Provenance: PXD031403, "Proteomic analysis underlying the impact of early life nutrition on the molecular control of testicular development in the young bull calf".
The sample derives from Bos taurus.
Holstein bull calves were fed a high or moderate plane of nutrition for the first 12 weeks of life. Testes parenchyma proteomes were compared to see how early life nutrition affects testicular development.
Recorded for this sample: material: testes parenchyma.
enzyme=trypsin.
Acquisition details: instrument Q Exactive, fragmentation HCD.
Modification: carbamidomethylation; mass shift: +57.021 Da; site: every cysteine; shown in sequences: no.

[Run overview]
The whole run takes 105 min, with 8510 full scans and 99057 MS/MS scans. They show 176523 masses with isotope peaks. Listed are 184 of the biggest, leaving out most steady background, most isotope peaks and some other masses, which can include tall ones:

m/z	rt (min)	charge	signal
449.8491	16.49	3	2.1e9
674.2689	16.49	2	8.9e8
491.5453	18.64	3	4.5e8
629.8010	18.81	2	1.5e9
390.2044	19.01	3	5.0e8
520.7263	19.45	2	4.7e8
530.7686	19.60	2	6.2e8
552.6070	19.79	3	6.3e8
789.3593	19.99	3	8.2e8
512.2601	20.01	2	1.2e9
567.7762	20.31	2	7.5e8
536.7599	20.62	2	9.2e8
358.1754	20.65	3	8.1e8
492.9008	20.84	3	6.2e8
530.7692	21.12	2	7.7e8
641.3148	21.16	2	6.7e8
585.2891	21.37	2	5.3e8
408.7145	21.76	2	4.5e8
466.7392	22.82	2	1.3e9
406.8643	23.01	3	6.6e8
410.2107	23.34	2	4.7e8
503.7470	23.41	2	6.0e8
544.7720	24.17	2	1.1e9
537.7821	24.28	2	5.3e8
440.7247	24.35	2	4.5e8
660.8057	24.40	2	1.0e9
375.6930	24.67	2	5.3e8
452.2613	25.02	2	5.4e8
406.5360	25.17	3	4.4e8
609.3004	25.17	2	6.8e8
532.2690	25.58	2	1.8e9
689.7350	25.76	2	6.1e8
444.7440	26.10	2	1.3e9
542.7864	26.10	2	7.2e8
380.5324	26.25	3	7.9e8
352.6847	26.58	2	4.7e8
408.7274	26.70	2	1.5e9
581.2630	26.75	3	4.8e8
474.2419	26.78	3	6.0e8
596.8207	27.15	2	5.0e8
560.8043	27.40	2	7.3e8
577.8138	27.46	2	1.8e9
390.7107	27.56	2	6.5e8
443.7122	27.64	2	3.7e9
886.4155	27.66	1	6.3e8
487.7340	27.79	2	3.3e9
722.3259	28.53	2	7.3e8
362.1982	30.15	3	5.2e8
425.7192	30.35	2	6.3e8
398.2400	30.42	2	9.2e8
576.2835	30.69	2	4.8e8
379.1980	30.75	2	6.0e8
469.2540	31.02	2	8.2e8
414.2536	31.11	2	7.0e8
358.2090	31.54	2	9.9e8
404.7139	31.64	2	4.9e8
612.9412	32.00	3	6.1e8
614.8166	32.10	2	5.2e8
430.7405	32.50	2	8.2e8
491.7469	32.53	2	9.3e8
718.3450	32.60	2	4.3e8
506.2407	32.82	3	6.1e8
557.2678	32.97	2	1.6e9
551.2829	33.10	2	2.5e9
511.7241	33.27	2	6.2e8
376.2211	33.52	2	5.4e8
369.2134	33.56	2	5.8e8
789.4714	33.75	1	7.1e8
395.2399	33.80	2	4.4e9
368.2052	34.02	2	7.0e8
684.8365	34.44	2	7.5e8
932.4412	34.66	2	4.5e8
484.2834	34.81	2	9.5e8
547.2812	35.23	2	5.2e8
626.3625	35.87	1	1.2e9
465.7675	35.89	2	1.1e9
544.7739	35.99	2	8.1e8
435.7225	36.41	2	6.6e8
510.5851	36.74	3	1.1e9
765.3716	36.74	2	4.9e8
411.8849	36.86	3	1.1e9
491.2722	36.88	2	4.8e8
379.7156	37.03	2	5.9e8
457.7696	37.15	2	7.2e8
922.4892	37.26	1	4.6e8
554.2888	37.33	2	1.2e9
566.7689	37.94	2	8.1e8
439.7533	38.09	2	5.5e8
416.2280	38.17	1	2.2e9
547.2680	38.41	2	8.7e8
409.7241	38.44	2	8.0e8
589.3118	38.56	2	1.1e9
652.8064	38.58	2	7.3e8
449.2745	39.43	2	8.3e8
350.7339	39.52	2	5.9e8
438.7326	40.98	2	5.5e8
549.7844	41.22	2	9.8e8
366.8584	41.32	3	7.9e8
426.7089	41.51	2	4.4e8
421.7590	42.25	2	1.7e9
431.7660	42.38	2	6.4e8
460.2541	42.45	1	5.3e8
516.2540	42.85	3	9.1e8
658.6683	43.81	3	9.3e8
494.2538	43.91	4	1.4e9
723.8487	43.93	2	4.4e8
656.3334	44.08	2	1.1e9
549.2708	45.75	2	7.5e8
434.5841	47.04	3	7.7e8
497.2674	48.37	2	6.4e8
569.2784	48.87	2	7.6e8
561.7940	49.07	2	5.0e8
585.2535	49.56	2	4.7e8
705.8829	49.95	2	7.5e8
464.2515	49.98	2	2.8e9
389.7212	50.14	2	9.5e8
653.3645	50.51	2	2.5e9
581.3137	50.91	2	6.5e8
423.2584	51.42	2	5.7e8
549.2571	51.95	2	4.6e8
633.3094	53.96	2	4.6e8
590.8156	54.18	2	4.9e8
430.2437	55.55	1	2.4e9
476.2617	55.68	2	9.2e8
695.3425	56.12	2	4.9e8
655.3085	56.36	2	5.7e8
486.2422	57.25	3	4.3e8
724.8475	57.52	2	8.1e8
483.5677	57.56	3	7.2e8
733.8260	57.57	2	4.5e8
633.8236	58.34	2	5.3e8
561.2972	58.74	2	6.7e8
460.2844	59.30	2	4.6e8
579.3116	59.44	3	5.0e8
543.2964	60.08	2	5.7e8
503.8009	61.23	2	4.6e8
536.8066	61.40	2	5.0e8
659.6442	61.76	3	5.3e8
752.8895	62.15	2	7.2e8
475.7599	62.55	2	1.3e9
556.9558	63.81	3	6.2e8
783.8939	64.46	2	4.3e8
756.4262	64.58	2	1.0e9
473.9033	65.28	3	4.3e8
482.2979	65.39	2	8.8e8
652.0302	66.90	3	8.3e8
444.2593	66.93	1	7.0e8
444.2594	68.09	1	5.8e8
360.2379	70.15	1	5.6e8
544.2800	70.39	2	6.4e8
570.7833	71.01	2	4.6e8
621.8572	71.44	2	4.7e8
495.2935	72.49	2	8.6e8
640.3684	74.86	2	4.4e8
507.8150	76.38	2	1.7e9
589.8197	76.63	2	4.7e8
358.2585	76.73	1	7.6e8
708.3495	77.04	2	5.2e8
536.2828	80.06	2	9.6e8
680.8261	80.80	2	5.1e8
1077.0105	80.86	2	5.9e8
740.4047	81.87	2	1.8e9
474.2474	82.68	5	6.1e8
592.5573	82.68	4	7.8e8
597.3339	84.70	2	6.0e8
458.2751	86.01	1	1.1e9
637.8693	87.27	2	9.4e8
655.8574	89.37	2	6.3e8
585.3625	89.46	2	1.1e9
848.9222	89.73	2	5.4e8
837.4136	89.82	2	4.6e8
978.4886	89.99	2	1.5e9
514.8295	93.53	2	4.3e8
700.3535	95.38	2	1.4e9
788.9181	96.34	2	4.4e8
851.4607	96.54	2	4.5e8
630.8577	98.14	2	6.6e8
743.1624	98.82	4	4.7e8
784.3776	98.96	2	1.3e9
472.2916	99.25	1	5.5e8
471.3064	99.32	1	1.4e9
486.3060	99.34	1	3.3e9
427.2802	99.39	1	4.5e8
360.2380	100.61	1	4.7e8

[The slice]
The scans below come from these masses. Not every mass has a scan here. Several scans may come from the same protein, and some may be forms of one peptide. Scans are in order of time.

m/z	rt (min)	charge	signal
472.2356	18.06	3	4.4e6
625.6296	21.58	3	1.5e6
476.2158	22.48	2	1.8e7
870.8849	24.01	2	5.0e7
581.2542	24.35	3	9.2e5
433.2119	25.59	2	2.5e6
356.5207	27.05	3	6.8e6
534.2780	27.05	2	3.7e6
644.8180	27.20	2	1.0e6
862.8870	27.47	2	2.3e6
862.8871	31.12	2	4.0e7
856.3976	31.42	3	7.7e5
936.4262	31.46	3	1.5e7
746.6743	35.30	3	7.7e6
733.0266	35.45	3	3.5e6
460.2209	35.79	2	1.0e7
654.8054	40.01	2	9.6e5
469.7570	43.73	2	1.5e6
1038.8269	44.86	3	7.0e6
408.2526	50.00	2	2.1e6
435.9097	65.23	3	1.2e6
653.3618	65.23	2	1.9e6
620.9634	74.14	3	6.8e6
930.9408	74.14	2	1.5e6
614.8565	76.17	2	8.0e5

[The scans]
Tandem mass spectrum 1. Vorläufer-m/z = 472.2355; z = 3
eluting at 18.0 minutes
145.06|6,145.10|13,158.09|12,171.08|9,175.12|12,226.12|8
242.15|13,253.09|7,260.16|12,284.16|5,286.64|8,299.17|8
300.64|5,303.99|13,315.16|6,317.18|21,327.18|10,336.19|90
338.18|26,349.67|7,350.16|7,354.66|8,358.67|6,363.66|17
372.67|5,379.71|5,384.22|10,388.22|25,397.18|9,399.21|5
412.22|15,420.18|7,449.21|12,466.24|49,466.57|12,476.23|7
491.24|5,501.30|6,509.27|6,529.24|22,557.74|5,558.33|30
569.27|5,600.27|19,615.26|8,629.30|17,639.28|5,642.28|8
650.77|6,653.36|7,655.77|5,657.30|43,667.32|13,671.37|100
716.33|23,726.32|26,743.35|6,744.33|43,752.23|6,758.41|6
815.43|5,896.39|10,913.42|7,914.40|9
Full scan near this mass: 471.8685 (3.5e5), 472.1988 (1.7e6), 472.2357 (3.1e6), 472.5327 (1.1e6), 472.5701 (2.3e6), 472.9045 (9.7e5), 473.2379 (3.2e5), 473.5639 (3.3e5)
Ions assigned: 260.16 is y2+ +P(ox)K | 317.18 is y3+ +G | 388.22 is y4+ +A | 501.30 is y5+ +I | 558.33 is y6+ +G | 671.37 is y7+ +P(ox) | 336.19 is y7++ | 758.41 is y8+ +S | 379.71 is y8++ | 815.43 is y9+ +G | 529.24 is b5+ | 600.27 is b6+ +A | 300.64 is b6++ | 657.30 is b7+ +G | 744.33 is b8+ +S | 372.67 is b8++ | 914.40 is b10+ +P(ox)G | 242.15 is y2-H2O+ | 299.17 is y3-H2O+ | 399.21 is y9-H2O++ | 639.28 is b7-H2O+ | 726.32 is b8-H2O+ | 363.66 is b8-H2O++ | 420.18 is b9-H2O++ | 896.39 is b10-H2O+ | 569.27 is b13-H2O++ | 629.30 is a7+ | 716.33 is a8+ | 466.57 is p-NH3+++ | 145.06 is internal GS | 171.08 is internal P(ox)G | 284.16 is internal P(ox)GI | 412.22 is internal P(ox)GIAG
Candidate peptides:
  GERGEAGSP(ox)GIAGP(ox)K: 75%
  none of these: 25%

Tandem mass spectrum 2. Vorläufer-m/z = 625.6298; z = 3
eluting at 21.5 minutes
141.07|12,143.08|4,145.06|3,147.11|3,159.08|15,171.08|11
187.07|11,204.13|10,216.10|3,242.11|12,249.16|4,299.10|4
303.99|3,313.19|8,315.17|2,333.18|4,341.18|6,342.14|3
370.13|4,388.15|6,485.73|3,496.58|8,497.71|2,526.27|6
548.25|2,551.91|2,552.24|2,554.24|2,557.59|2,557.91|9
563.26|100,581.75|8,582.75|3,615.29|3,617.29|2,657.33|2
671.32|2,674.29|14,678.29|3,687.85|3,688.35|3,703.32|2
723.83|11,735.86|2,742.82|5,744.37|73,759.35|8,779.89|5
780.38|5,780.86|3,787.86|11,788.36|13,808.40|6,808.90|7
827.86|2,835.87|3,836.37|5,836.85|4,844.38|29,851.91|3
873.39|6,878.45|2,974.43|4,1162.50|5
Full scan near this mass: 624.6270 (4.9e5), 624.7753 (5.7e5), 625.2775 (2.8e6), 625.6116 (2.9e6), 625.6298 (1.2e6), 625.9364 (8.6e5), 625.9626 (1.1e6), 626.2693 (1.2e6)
Ions assigned: 878.45 is y10+ | 687.85 is y15++ | 744.37 is y16++ +P(ox) | 779.89 is y17++ +A | 808.40 is y18++ +G | 851.91 is y19++ +S | 388.15 is b5+ | 735.86 is y16-NH3++ | 299.10 is b4-H2O+ | 370.13 is b5-H2O+ | 145.06 is a2+ | 216.10 is internal SGA | 242.11 is internal GAP(ox) | 688.35 is y15++ M+1 | 808.90 is y18++ M+1
Candidate peptides:
  GDSGAP(ox)GERGPP(ox)GAGGPPGPR: 20%
  GDSGAP(ox)GERGPPGAGGPP(ox)GPR: 20%
  none of these: 60%

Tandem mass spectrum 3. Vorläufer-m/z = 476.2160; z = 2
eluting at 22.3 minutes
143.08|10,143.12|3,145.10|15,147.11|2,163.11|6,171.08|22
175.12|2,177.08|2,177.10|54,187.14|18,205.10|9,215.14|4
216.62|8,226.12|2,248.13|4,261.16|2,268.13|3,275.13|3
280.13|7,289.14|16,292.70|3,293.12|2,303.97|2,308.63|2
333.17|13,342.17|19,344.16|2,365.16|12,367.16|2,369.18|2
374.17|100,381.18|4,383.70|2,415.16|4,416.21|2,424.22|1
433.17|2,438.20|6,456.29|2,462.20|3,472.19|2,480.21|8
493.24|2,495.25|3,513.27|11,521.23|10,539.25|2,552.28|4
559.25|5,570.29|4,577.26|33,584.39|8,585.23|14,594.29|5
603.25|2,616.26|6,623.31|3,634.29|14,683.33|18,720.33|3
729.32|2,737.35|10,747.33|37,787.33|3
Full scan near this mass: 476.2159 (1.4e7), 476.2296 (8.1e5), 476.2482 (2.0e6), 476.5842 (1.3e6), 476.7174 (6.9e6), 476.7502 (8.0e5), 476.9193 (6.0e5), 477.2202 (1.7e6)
Ions assigned: 147.11 is y1+ +K | 577.26 is y5+ | 289.14 is y5++ | 634.29 is y6+ +G | 747.33 is y7+ +P(ox) | 374.17 is y7++ | 205.10 is b2+ +GF | 513.27 is y5-CH4SO+ | 570.29 is y6-CH4SO+ | 683.33 is y7-CH4SO+ | 342.17 is y7-CH4SO++ | 177.10 is a2+ | 143.08 is internal P(ox)G-CO | 171.08 is internal P(ox)G
Candidate peptides:
  GFP(ox)GP(ox)P(ox)GM(ox)K: 55%
  none of these: 45%

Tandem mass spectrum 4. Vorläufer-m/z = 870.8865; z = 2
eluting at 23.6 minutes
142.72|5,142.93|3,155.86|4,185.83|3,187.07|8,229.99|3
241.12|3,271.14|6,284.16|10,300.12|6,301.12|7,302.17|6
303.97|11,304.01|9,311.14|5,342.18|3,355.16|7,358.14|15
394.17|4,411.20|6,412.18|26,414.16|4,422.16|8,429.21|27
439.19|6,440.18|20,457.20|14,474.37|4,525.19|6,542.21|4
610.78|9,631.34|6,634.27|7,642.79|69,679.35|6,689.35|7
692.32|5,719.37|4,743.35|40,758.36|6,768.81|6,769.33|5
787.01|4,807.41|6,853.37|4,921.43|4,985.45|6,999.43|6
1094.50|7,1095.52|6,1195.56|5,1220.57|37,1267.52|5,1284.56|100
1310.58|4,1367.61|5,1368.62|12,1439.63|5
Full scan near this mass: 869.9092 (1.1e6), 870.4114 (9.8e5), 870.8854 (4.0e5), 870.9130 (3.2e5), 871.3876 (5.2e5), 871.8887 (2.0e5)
Ions assigned: 743.35 is y7+ | 985.45 is y10+ +NGA | 1284.56 is y13+ +P(ox)GE | 642.79 is y13++ | 692.32 is y14++ +V | 187.07 is b2+ +GE | 301.12 is b3+ +N | 358.14 is b4+ +G | 457.20 is b5+ +V | 271.14 is y2-NH3+ | 634.27 is y13-NH3++ | 439.19 is b5-H2O+ | 440.18 is b5-NH3+ | 429.21 is a5+ | 300.12 is internal P(ox)GE | 414.16 is internal P(ox)GEN
Candidate peptides:
  GENGVP(ox)GENGAP(ox)GPMGP(ox)R: 20%
  GENGVP(ox)GENGAP(ox)GPM(ox)GPR: 10%
  none of these: 70%

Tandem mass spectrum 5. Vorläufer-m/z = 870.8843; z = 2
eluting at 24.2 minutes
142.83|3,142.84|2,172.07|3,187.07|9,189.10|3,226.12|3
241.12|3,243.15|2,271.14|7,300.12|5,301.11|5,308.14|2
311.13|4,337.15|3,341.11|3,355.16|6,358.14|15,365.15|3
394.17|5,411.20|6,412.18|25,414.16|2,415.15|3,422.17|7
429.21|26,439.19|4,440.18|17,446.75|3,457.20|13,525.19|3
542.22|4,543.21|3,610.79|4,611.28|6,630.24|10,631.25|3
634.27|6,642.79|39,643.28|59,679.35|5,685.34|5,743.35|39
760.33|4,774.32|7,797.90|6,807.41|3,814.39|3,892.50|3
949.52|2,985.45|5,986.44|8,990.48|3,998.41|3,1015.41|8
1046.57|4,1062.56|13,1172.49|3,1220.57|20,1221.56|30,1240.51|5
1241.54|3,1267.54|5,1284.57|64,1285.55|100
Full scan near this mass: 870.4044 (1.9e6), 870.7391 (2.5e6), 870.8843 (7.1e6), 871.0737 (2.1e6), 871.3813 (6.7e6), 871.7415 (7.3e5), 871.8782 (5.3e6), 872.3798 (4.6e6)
Ions assigned: 743.35 is y7+ | 814.39 is y8+ +A | 985.45 is y10+ +NG | 1284.57 is y13+ +P(ox)GE | 642.79 is y13++ | 187.07 is b2+ +GE | 301.11 is b3+ +N | 358.14 is b4+ +G | 457.20 is b5+ +V | 998.41 is b11+ | 271.14 is y2-NH3+ | 1267.54 is y13-NH3+ | 634.27 is y13-NH3++ | 341.11 is b4-NH3+ | 439.19 is b5-H2O+ | 440.18 is b5-NH3+ | 429.21 is a5+ | 300.12 is internal P(ox)GE | 414.16 is internal P(ox)GEN | 542.22 is internal P(ox)GENGA
Candidate peptides:
  GENGVP(ox)GENGAP(ox)GPMGP(ox)R: 20%
  GENGVP(ox)GENGAP(ox)GPM(ox)GPR: 10%
  none of these: 70%

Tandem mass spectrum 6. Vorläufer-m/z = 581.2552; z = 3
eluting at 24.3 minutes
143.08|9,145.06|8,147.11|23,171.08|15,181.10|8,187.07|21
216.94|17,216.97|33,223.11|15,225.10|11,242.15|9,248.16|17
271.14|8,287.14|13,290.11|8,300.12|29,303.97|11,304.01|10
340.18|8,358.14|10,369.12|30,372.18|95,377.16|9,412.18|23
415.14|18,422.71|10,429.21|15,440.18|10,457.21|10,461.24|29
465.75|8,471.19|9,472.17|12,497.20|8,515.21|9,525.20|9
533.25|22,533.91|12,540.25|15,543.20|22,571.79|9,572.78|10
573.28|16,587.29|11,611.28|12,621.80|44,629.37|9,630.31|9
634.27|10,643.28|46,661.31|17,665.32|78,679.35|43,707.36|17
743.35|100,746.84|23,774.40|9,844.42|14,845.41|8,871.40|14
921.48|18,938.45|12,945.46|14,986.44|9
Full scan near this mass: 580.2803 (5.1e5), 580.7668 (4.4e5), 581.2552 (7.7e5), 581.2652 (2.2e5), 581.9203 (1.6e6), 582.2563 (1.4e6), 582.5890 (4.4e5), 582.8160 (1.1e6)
Ions assigned: 573.28 is y5+ | 287.14 is y5++ | 630.31 is y6+ +G | 743.35 is y7+ +P(ox) | 372.18 is y7++ | 871.40 is y9+ +GA | 986.44 is y10+ +D | 643.28 is y13++ +P(ox)GE | 187.07 is b2+ +GE | 358.14 is b4+ +NG | 457.21 is b5+ +V | 271.14 is y2-NH3+ | 634.27 is y13-H2O++ | 440.18 is b5-NH3+ | 429.21 is a5+ | 300.12 is internal P(ox)GE | 415.14 is internal P(ox)GED | 543.20 is internal P(ox)GEDGA
Candidate peptides:
  GENGVP(ox)GEDGAP(ox)GPMGP(ox)R: 20%
  GENGVP(ox)GEDGAP(ox)GPM(ox)GPR: 15%
  none of these: 65%

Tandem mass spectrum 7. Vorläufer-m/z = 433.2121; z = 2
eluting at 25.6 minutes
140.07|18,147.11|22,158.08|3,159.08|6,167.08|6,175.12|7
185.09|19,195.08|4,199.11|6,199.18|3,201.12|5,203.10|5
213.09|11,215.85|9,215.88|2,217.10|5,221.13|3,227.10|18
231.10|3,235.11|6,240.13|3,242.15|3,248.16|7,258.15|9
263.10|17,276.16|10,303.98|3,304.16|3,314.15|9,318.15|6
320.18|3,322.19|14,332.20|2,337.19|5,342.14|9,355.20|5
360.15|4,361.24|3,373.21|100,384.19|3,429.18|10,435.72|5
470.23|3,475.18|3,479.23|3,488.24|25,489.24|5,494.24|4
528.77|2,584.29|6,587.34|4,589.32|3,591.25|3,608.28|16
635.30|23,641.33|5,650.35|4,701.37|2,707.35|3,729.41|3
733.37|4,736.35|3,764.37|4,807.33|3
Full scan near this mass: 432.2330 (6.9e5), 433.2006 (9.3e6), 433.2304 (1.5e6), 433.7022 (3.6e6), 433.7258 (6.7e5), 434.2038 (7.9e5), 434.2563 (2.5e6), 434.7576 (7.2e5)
Ions assigned: 175.12 is y1+ +R | 322.19 is y2+ +F | 494.24 is y4+ +GD | 608.28 is y5+ +N | 707.35 is y6+ +V | 764.37 is y7+ +G | 159.08 is b2+ +TG | 258.15 is b3+ +V | 591.25 is y5-NH3+ | 240.13 is b3-H2O+
Candidate peptides:
  TGVNGDFR: 90%
Probable second peptide in the scan: ETFDPEK [z=2] - 147.11 is y1+ | 231.10 is b2+ | 276.16 is y2+ | 373.21 is y3+ | 488.24 is y4+ | 635.30 is y5+ | 736.35 is y6+

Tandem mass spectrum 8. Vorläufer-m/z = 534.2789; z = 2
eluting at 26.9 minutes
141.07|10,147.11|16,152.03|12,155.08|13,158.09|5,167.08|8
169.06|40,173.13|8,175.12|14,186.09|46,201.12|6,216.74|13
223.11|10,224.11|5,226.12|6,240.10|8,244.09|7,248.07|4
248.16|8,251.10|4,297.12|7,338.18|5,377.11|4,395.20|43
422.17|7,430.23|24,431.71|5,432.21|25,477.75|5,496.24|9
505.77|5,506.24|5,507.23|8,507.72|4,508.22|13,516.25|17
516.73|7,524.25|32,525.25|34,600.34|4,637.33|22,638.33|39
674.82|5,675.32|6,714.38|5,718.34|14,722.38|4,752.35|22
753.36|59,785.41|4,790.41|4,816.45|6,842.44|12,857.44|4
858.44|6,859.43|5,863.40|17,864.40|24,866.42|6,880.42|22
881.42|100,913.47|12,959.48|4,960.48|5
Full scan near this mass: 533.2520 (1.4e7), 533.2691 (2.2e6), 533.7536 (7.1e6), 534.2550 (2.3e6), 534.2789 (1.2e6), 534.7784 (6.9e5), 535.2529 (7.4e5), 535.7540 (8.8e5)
Ions assigned: 147.11 is y1+ +K | 430.23 is y4+ +PGE | 600.34 is y6+ +GL | 714.38 is y7+ +N | 785.41 is y8+ +A | 842.44 is y9+ +G | 913.47 is y10+ +A | 505.77 is y11++ +P | 155.08 is b2+ +GP | 226.12 is b3+ +A | 507.23 is b7-H2O+ | 508.22 is b7-NH3+
Candidate peptides:
  GPAGANGLPGEK: 99%
Probable second peptide in the scan: GQQDLEGYR [z=2] - 175.12 is y1+ | 186.09 is b2+ | 338.18 is y2+ | 395.20 is y3+ | 524.25 is y4+ | 637.33 is y5+ | 752.35 is y6+ | 880.42 is y7+

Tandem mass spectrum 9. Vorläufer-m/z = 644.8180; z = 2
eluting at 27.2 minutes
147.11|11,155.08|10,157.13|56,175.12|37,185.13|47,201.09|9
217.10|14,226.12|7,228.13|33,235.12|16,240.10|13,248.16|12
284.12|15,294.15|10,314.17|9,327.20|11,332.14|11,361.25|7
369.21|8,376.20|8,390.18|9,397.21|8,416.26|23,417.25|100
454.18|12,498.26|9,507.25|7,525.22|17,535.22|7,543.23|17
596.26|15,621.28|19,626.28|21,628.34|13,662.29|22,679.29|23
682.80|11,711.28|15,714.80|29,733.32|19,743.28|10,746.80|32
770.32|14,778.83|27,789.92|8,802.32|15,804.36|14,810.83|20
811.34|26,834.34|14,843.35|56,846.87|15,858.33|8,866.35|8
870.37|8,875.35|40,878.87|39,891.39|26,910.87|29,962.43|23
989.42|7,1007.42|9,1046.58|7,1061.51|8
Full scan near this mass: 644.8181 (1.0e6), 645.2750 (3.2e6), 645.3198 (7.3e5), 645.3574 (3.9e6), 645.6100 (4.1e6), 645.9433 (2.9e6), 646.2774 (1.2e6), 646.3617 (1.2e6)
Ions assigned: 175.12 is y1+ +R | 376.20 is y4+ +GGS | 662.29 is y8+ | 733.32 is y9+ +A | 804.36 is y10+ +A | 891.39 is y11+ +S | 962.43 is y12+ +A | 228.13 is b2+ +LN | 327.20 is b3+ +V
Candidate peptides:
  LNVASAAGGGDGGSR: 99%

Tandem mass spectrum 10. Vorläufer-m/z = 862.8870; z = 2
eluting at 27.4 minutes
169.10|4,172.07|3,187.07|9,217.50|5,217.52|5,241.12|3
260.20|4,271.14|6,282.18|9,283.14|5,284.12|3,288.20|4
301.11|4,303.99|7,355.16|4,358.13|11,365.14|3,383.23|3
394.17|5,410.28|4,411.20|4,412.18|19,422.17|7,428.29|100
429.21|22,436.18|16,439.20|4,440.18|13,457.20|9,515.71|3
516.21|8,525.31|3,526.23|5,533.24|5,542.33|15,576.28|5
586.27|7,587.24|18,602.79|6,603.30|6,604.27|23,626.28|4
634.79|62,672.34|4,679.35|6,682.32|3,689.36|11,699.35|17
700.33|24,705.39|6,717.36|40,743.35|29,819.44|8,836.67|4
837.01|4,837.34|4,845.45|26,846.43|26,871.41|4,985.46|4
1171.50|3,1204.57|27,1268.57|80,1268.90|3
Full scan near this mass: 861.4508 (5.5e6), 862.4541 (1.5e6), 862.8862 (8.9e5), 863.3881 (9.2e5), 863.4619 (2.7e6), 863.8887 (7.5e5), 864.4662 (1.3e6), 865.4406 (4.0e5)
Ions assigned: 743.35 is y7+ | 871.41 is y9+ +GA | 985.46 is y10+ +N | 1171.50 is y12+ +GE | 586.27 is y12++ | 1268.57 is y13+ +P | 634.79 is y13++ | 187.07 is b2+ +GE | 301.11 is b3+ +N | 358.13 is b4+ +G | 457.20 is b5+ +V | 271.14 is y2-NH3+ | 626.28 is y13-NH3++ | 439.20 is b5-H2O+ | 440.18 is b5-NH3+ | 837.34 is b9-NH3+ | 429.21 is a5+ | 284.12 is internal PGE
Candidate peptides:
  GENGVPGENGAP(ox)GPMGP(ox)R: 15%
  GENGVPGENGAP(ox)GPM(ox)GPR: 15%
  none of these: 70%

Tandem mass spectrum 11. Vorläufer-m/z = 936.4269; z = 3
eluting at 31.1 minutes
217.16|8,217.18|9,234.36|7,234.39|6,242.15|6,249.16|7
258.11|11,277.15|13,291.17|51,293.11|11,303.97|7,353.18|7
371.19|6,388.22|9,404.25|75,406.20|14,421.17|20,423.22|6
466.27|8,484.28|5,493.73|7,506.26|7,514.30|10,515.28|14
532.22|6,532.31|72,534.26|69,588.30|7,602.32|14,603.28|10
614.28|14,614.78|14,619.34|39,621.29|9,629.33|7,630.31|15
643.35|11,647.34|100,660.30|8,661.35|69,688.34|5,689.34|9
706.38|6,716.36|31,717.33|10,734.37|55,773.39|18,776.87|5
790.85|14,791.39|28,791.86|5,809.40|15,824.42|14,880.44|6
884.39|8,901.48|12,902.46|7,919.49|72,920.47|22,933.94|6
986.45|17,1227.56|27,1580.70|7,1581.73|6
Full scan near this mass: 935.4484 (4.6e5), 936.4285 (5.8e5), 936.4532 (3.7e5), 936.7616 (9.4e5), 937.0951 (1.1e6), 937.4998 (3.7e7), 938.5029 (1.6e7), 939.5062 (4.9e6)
Ions assigned: 388.22 is y4+ | 986.45 is y10+ | 493.73 is y10++ | 1227.56 is y13+ +P(ox)GA | 614.28 is y13++ | 933.94 is y20++ | 884.39 is b9+ | 717.33 is b16++ | 1580.70 is b17+ +F | 790.85 is b17++ | 371.19 is y4-NH3+ | 1581.73 is y17-H2O+ | 791.86 is y17-NH3++ | 614.78 is y13++ M+1
Candidate peptides:
  GGP(ox)GERGEQGPP(ox)GPAGFP(ox)GAP(ox)GQNGEP(ox)GAK: 35%
  none of these: 65%

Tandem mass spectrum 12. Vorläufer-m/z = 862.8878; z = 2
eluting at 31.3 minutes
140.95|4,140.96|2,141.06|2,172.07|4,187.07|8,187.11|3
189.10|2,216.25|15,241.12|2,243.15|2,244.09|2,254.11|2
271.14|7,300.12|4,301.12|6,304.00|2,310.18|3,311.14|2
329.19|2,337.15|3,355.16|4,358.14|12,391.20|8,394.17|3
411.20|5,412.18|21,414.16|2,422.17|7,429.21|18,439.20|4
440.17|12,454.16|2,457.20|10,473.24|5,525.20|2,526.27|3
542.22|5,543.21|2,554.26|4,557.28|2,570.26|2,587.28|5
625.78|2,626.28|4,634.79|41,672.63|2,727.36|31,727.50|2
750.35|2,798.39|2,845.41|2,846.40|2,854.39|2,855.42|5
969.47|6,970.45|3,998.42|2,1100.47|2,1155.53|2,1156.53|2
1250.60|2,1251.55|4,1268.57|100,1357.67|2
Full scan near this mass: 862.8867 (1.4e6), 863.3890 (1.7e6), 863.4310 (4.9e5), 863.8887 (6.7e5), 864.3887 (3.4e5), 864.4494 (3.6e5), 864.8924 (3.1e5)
Ions assigned: 329.19 is y3+ +GPR | 557.28 is y5+ +PM | 727.36 is y7+ +P(ox)G | 798.39 is y8+ +A | 855.42 is y9+ +G | 969.47 is y10+ +N | 1155.53 is y12+ +GE | 1268.57 is y13+ +P(ox) | 634.79 is y13++ | 187.07 is b2+ +GE | 301.12 is b3+ +N | 358.14 is b4+ +G | 457.20 is b5+ +V | 570.26 is b6+ +P(ox) | 998.42 is b11+ | 1251.55 is y13-NH3+ | 625.78 is y13-H2O++ | 626.28 is y13-NH3++ | 439.20 is b5-H2O+ | 440.17 is b5-NH3+ | 429.21 is a5+ | 172.07 is internal NG | 244.09 is internal EN | 271.14 is internal NGV | 300.12 is internal P(ox)GE | 414.16 is internal P(ox)GEN | 542.22 is internal P(ox)GENGA | 1156.53 is y12+ M+1
Candidate peptides:
  GENGVP(ox)GENGAP(ox)GPMGPR: 70%
  none of these: 30%

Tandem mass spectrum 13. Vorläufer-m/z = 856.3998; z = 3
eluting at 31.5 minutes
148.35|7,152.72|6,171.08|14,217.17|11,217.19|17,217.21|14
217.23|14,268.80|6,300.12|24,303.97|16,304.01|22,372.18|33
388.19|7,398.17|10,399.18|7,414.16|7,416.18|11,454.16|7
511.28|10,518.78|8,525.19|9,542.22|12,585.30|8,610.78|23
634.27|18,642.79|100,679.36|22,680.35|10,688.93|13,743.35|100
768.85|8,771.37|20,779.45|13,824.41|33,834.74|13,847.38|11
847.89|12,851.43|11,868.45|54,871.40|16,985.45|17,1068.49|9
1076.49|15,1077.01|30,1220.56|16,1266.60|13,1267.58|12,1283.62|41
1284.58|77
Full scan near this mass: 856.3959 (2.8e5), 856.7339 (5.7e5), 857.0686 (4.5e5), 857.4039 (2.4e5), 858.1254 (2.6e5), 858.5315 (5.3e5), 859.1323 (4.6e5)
Ions assigned: 743.35 is y7+ | 372.18 is y7++ | 985.45 is y10+ +NGA | 642.79 is y13++ +P(ox)GE | 416.18 is b5+ | 1283.62 is b14+ | 399.18 is y8-NH3++ | 1220.56 is y13-CH4SO+ | 610.78 is y13-CH4SO++ | 634.27 is y13-NH3++ | 768.85 is y16-H2O++ | 398.17 is b5-H2O+ | 1266.60 is b14-NH3+ | 171.08 is internal P(ox)G | 300.12 is internal P(ox)GE | 414.16 is internal P(ox)GEN | 542.22 is internal P(ox)GENGA
Candidate peptides:
  GETGAP(ox)GLKGENGVP(ox)GENGAP(ox)GPM(ox)GPR: 20%
  GETGAP(ox)GLKGENGVP(ox)GENGAP(ox)GP(ox)MGPR: 5%
  GETGAP(ox)GLKGENGVP(ox)GENGAP(ox)GPMGP(ox)R: 5%
  none of these: 70%

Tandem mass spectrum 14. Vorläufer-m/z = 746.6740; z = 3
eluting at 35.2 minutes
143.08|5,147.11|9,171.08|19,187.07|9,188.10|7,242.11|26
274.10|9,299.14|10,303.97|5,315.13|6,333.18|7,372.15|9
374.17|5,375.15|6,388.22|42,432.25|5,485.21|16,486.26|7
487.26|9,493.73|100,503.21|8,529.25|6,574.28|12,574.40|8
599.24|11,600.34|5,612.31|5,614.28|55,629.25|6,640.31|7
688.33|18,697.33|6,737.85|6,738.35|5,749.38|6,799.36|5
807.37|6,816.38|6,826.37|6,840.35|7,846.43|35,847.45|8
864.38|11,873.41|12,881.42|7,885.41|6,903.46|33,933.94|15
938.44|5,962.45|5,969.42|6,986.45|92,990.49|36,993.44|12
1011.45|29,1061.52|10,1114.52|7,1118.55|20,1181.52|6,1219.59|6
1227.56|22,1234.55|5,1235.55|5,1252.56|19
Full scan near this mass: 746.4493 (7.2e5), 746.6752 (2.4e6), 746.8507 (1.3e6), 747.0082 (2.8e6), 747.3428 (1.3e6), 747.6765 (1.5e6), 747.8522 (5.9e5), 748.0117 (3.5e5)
Ions assigned: 147.11 is y1+ +K | 388.22 is y4+ +P(ox)GA | 574.28 is y6+ +GE | 688.33 is y7+ +N | 816.38 is y8+ +Q | 873.41 is y9+ +G | 986.45 is y10+ +P(ox) | 493.73 is y10++ | 529.25 is y11++ +A | 1114.52 is y12+ +G | 1227.56 is y13+ +P(ox) | 614.28 is y13++ | 885.41 is y19++ | 933.94 is y20++ +P | 962.45 is y21++ +G | 187.07 is b2+ +GE | 315.13 is b3+ +Q | 372.15 is b4+ +G | 807.37 is b9+ | 864.38 is b10+ +G | 1011.45 is b11+ +F | 1181.52 is b13+ +P(ox)G | 1252.56 is b14+ +A | 799.36 is y8-NH3+ | 969.42 is y10-NH3+ | 993.44 is b11-H2O+ | 1234.55 is b14-H2O+ | 143.08 is internal P(ox)G-CO | 171.08 is internal P(ox)G | 242.11 is internal P(ox)GA | 299.14 is internal P(ox)GQ | 599.24 is internal P(ox)GQNGE | 1235.55 is b14-H2O+ M+1
Candidate peptides:
  GEQGPP(ox)GPAGFP(ox)GAP(ox)GQNGEP(ox)GAK: 65%
  none of these: 35%

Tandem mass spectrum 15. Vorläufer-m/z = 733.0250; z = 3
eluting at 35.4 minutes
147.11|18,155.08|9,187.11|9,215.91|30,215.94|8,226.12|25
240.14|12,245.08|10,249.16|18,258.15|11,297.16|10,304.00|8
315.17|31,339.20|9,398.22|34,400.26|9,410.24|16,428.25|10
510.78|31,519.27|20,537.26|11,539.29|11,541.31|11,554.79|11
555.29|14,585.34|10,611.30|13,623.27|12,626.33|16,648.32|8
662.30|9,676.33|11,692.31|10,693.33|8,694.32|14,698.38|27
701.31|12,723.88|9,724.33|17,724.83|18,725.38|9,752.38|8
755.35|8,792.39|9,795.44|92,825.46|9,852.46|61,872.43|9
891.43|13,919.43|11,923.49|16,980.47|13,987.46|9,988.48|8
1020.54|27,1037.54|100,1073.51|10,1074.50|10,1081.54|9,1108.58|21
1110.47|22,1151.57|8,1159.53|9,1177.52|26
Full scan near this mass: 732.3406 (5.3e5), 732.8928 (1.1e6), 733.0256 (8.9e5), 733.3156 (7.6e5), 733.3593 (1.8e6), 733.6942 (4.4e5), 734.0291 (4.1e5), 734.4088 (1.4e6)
Ions assigned: 147.11 is y1+ +K | 585.34 is y6+ | 698.38 is y7+ +P(ox) | 795.44 is y8+ +P | 398.22 is y8++ | 852.46 is y9+ +G | 923.49 is y10+ +A | 1020.54 is y11+ +P | 510.78 is y11++ | 539.29 is y12++ +G | 752.38 is y18++ | 623.27 is b8+ | 694.32 is b9+ +A | 919.43 is b12+ +GPA | 1177.52 is b16+ | 891.43 is a12+ | 226.12 is internal PGA | 297.16 is internal PGAA
Candidate peptides:
  GEGGPPGAAGPAGGSGPAGPP(ox)GPQGVK: 40%
  none of these: 60%

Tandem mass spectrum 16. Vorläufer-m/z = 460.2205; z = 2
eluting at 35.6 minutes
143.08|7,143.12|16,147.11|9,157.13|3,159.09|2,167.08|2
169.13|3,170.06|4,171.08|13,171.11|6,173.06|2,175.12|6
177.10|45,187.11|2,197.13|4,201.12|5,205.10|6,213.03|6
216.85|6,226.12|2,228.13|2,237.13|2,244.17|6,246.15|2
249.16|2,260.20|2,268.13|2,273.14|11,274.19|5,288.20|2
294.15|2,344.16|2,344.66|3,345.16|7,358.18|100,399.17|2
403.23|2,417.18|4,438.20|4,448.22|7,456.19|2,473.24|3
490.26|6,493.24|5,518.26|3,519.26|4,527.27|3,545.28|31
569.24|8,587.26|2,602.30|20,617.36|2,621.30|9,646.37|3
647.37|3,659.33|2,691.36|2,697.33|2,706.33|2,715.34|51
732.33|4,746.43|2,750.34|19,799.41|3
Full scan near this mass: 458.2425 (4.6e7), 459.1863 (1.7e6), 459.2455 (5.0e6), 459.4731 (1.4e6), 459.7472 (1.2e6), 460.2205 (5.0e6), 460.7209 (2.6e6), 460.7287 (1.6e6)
Ions assigned: 147.11 is y1+ +K | 294.15 is y2+ +M(ox) | 448.22 is y4+ +PG | 545.28 is y5+ +P | 273.14 is y5++ | 602.30 is y6+ +G | 715.34 is y7+ +P(ox) | 358.18 is y7++ | 205.10 is b2+ +GF | 177.10 is a2+ | 143.08 is internal P(ox)G-CO | 171.08 is internal P(ox)G | 268.13 is internal P(ox)GP | 399.17 is internal PPGM(ox) | 569.24 is internal P(ox)GPPGM(ox)
Candidate peptides:
  GFP(ox)GPPGM(ox)K: 45%
  GFP(ox)GPP(ox)GMK: 30%
  none of these: 25%

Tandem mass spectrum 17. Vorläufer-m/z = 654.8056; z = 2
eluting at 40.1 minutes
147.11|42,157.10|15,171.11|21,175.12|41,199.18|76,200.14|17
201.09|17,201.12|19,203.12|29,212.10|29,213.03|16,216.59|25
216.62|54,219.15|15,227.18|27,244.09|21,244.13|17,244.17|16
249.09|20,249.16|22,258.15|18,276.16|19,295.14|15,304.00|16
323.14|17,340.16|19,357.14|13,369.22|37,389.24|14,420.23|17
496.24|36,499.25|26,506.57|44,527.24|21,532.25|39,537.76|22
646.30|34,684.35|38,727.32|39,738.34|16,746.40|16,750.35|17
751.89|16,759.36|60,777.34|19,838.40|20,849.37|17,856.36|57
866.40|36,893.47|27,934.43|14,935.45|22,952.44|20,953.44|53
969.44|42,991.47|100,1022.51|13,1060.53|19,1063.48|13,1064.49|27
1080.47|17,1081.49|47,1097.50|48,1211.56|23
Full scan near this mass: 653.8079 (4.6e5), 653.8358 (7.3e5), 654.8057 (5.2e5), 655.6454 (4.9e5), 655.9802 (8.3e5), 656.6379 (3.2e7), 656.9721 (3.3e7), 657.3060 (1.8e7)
Ions assigned: 175.12 is y1+ +R | 727.32 is y6+ | 856.36 is y7+ +E | 969.44 is y8+ +L | 1097.50 is y10+ +GA | 1211.56 is y11+ +N | 212.10 is b2+ +PN | 340.16 is b4+ +GA | 952.44 is y8-NH3+ | 1080.47 is y10-NH3+ | 323.14 is b4-NH3+ | 646.30 is p-NH3++
Candidate peptides:
  PNGALESCSFAR: 99%

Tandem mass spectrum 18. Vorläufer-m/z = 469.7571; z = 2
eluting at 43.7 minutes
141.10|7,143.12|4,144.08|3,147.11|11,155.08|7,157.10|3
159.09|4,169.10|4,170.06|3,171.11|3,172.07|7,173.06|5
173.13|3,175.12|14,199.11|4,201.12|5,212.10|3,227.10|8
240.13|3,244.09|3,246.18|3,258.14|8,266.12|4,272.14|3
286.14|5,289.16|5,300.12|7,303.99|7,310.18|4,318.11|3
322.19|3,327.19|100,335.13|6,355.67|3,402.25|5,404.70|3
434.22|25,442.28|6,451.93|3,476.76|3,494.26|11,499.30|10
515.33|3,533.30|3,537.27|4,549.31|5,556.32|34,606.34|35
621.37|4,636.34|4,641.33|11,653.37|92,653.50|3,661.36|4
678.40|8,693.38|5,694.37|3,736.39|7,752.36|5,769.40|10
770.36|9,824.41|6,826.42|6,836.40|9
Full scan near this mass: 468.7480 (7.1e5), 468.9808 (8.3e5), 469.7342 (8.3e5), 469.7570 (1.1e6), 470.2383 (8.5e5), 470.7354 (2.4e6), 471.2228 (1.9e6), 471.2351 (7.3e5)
Ions assigned: 175.12 is y1+ +R | 442.28 is y4+ +PGL | 499.30 is y5+ +G | 556.32 is y6+ +G | 653.37 is y7+ +P | 327.19 is y7++ | 173.06 is b2+ +DG | 286.14 is b3+ +L | 636.34 is y7-NH3+ | 258.14 is a3+ | 143.12 is internal GL-CO | 155.08 is internal PG | 171.11 is internal GL | 212.10 is internal PGG
Candidate peptides:
  DGLPGGPGLR: 99%

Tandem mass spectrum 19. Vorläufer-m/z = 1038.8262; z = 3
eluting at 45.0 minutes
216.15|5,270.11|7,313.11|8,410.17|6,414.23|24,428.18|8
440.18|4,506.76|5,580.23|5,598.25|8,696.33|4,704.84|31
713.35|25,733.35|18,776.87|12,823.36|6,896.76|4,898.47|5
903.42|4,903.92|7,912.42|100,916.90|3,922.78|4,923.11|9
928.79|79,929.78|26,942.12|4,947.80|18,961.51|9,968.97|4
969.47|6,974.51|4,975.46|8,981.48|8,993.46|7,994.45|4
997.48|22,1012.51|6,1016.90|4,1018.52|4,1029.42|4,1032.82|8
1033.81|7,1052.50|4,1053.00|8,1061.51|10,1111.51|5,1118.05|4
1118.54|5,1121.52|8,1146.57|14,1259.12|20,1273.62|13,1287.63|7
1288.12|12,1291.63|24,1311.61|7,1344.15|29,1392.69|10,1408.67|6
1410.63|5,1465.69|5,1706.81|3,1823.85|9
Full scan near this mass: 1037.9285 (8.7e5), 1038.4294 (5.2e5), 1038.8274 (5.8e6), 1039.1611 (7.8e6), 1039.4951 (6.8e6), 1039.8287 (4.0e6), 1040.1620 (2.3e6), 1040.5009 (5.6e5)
Ions assigned: 414.23 is y4+ | 713.35 is y7+ +P(ox)GE | 898.47 is y9+ +GK | 1012.51 is y10+ +N | 506.76 is y10++ | 1311.61 is y13+ +P(ox)GE | 1408.67 is y14+ +P | 704.84 is y14++ | 1465.69 is y15+ +G | 733.35 is y15++ | 776.87 is y16++ +S | 1823.85 is y19+ +P(ox)GT | 912.42 is y19++ | 968.97 is y20++ +L | 997.48 is y21++ +G | 1061.51 is y22++ +Q | 1118.05 is y23++ +L | 1146.57 is y24++ +G | 1259.12 is y26++ +PQ | 1287.63 is y27++ +G | 1344.15 is y28++ +P(ox) | 1392.69 is y29++ +P | 947.80 is y30+++ +G | 981.48 is y31+++ +T | 428.18 is b5+ | 598.25 is b7+ +P(ox)G | 823.36 is b9+ +PQ | 993.46 is b11+ +GL | 1121.52 is b12+ +Q | 1291.63 is b14+ +GL | 1706.81 is b19+ | 696.33 is y7-NH3+ | 903.42 is y19-H2O++ | 903.92 is y19-NH3++ | 1052.50 is y22-H2O++ | 1053.00 is y22-NH3++ | 313.11 is b4-H2O+ | 410.17 is b5-H2O+ | 580.23 is b7-H2O+ | 975.46 is b11-H2O+ | 1273.62 is b14-H2O+ | 1032.82 is p-H2O+++ | 969.47 is y20++ M+1 | 1288.12 is y27++ M+1
Candidate peptides:
  GDTGPP(ox)GPQGLQGLP(ox)GTSGPP(ox)GENGKP(ox)GEP(ox)GPK: 70%
  none of these: 30%

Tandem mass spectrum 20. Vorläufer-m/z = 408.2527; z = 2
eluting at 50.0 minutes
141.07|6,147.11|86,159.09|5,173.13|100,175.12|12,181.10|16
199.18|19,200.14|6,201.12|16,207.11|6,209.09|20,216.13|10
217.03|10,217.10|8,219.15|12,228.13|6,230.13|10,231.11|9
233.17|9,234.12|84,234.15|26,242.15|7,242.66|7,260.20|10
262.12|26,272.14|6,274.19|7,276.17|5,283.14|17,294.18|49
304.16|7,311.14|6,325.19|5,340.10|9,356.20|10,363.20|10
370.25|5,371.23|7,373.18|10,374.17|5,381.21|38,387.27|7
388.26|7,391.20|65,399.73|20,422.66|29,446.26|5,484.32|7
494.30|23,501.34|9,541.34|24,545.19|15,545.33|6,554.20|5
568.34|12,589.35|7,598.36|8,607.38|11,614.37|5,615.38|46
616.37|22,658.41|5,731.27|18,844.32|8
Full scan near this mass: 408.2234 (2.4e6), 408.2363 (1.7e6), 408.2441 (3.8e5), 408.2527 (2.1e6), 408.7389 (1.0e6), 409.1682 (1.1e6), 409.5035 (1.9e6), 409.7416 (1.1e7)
Ions assigned: 147.11 is y1+ +K | 260.20 is y2+ +L | 388.26 is y3+ +Q | 501.34 is y4+ +I | 615.38 is y5+ +N | 201.12 is b2+ +SL | 370.25 is y3-H2O+ | 371.23 is y3-NH3+ | 598.36 is y5-NH3+ | 173.13 is a2+
Candidate peptides:
  SLNIQLK: 98%

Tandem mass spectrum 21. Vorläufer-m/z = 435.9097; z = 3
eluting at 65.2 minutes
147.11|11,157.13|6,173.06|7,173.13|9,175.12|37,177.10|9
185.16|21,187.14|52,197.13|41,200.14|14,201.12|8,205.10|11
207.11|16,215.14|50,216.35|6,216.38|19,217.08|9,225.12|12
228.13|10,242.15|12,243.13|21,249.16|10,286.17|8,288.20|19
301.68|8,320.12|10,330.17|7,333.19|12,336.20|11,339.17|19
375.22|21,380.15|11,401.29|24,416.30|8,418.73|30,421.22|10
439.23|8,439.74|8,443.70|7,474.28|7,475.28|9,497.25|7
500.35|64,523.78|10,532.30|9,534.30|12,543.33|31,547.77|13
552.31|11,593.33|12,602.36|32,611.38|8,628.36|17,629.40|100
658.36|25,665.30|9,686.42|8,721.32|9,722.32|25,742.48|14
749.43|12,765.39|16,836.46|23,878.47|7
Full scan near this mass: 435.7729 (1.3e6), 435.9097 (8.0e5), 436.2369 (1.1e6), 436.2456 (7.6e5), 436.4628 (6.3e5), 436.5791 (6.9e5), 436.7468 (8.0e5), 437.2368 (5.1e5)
Ions assigned: 175.12 is y1+ +R | 416.30 is y3+ +IK | 602.36 is y5+ +GE | 301.68 is y5++ | 749.43 is y6+ +F | 375.22 is y6++ | 836.46 is y7+ +S | 418.73 is y7++ | 475.28 is y8++ +L | 532.30 is y9++ +N | 243.13 is b2+ +EL | 200.14 is y3-NH3++ | 523.78 is y9-NH3++ | 225.12 is b2-H2O+ | 339.17 is b3-H2O+ | 215.14 is a2+
Candidate peptides:
  ELNLSFGEIKR: 99%

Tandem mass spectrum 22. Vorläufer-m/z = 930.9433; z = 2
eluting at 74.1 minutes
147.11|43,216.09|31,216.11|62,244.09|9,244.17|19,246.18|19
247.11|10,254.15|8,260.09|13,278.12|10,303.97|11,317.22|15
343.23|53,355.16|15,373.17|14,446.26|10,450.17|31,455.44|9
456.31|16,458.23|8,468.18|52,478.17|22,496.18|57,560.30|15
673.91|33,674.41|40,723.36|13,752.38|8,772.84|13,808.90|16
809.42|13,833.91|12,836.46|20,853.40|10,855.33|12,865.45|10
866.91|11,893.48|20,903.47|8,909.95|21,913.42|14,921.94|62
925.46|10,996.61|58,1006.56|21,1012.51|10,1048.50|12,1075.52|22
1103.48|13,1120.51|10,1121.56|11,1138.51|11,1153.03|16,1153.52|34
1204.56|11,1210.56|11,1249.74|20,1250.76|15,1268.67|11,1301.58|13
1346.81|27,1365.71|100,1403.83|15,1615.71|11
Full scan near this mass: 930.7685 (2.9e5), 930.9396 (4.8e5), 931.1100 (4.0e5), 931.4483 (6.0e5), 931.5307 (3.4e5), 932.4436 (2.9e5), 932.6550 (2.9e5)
Ions assigned: 147.11 is y1+ +K | 246.18 is y2+ +V | 317.22 is y3+ +A | 446.26 is y4+ +E | 560.30 is y5+ +N | 723.36 is y6+ +Y | 836.46 is y7+ +L | 893.48 is y8+ +G | 1006.56 is y9+ +L | 1268.67 is y11+ +FD | 1365.71 is y12+ +P | 808.90 is y14++ +NH | 496.18 is b4+ | 855.33 is b7+ +PFD | 1138.51 is b10+ +LGL | 1301.58 is b11+ +Y | 772.84 is b13++ +NE | 1615.71 is b14+ +A | 478.17 is b4-H2O+ | 1120.51 is b10-H2O+ | 468.18 is a4+ | 921.94 is p-H2O++
Candidate peptides:
  EDNHPFDLGLYNEAVK: 99%

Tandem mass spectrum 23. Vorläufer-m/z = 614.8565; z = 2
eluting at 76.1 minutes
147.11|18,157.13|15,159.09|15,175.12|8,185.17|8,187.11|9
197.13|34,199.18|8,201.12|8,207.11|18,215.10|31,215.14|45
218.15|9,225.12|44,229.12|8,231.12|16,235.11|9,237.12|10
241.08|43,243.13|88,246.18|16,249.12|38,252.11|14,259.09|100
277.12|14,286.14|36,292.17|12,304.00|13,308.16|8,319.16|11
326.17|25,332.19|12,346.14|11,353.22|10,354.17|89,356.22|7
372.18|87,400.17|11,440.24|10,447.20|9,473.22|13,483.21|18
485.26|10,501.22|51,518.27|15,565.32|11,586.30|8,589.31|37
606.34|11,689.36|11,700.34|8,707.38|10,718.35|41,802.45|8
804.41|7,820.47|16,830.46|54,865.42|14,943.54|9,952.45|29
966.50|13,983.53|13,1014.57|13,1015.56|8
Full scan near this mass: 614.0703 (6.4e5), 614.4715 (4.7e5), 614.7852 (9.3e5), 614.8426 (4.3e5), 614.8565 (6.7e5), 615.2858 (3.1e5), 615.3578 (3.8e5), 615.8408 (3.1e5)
Ions assigned: 246.18 is y2+ +KV | 252.11 is b2+ +HN | 606.34 is b5+ +LLQ | 707.38 is b6+ +T | 820.47 is b7+ +L | 983.53 is b8+ +Y | 589.31 is b5-NH3+ | 802.45 is b7-H2O+ | 966.50 is b8-NH3+
Candidate peptides:
  HNLLQTLYKV: 90%
Probable second peptide in the scan: EFSFEAWNAK [z=2] - 147.11 is y1+ | 218.15 is y2+ | 277.12 is b2+ | 332.19 is y3+ | 518.27 is y4+ | 718.35 is y6+ | 865.42 is y7+ | 952.45 is y8+

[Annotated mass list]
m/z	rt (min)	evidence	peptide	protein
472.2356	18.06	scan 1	GERGEAGSP(ox)GIAGP(ox)K (uncertain)	COL3A1, if the peptide is right
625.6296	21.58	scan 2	GDSGAP(ox)GERGPP(ox)GAGGPPGPR (only a guess)	COL3A1, if the peptide is right
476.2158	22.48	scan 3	GFP(ox)GP(ox)P(ox)GM(ox)K (uncertain)	COL3A1, if the peptide is right
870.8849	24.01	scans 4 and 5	GENGVP(ox)GENGAP(ox)GPMGP(ox)R (only a guess)	a variant or close relative of COL3A1, if the peptide is right
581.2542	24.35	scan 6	GENGVP(ox)GEDGAP(ox)GPMGP(ox)R (only a guess)	COL3A1, if the peptide is right
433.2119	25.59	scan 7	TGVNGDFR	NQO2
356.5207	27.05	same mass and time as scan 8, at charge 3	GPAGANGLPGEK	COL3A1
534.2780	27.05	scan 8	GPAGANGLPGEK	COL3A1
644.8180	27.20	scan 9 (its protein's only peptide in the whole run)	LNVASAAGGGDGGSR	ZBTB7A (rests on one peptide)
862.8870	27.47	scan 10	GENGVPGENGAP(ox)GPMGP(ox)R (only a guess)	a variant or close relative of COL3A1, if the peptide is right
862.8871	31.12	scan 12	GENGVP(ox)GENGAP(ox)GPMGPR (uncertain)	a variant or close relative of COL3A1, if the peptide is right
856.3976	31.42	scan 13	GETGAP(ox)GLKGENGVP(ox)GENGAP(ox)GPM(ox)GPR (only a guess)	a variant or close relative of COL3A1, if the peptide is right
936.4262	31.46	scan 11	GGP(ox)GERGEQGPP(ox)GPAGFP(ox)GAP(ox)GQNGEP(ox)GAK (only a guess)	COL3A1, if the peptide is right
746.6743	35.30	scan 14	GEQGPP(ox)GPAGFP(ox)GAP(ox)GQNGEP(ox)GAK (uncertain)	COL3A1, if the peptide is right
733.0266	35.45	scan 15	GEGGPPGAAGPAGGSGPAGPP(ox)GPQGVK (only a guess)	COL3A1, if the peptide is right
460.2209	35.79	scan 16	GFP(ox)GPPGM(ox)K (only a guess)	COL3A1, if the peptide is right
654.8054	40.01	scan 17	PNGALESCSFAR	RANGAP1
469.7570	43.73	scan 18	DGLPGGPGLR	COL3A1 (or a close relative)
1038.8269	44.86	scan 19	GDTGPP(ox)GPQGLQGLP(ox)GTSGPP(ox)GENGKP(ox)GEP(ox)GPK (uncertain)	COL3A1, if the peptide is right
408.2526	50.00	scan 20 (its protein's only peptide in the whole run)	SLNIQLK	PIGT (rests on one peptide)
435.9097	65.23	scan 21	ELNLSFGEIKR	RANGAP1
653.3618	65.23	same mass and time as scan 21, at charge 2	ELNLSFGEIKR	RANGAP1
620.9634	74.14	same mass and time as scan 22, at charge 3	EDNHPFDLGLYNEAVK	RPA3
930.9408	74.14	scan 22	EDNHPFDLGLYNEAVK	RPA3
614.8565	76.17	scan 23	HNLLQTLYKV	RANGAP1

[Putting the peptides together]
- Scans 8 and 18: 2 peptides of Collagen alpha-1(III) chain (COL3A1, P04258). These scans cover residues 336-347 and 371-380 of its 1049 residues. 1 of the peptides could also come from a close relative. Scans 1, 2, 3, 4, 5, 6, 10, 11, 12, 13, 14, 15, 16 and 19 may belong here too.
- Scans 17, 21 and 23: 3 peptides of Ran GTPase-activating protein 1 (RANGAP1, A0A3Q1NF03). These scans cover residues 329-339 and 596-617 of its 617 residues.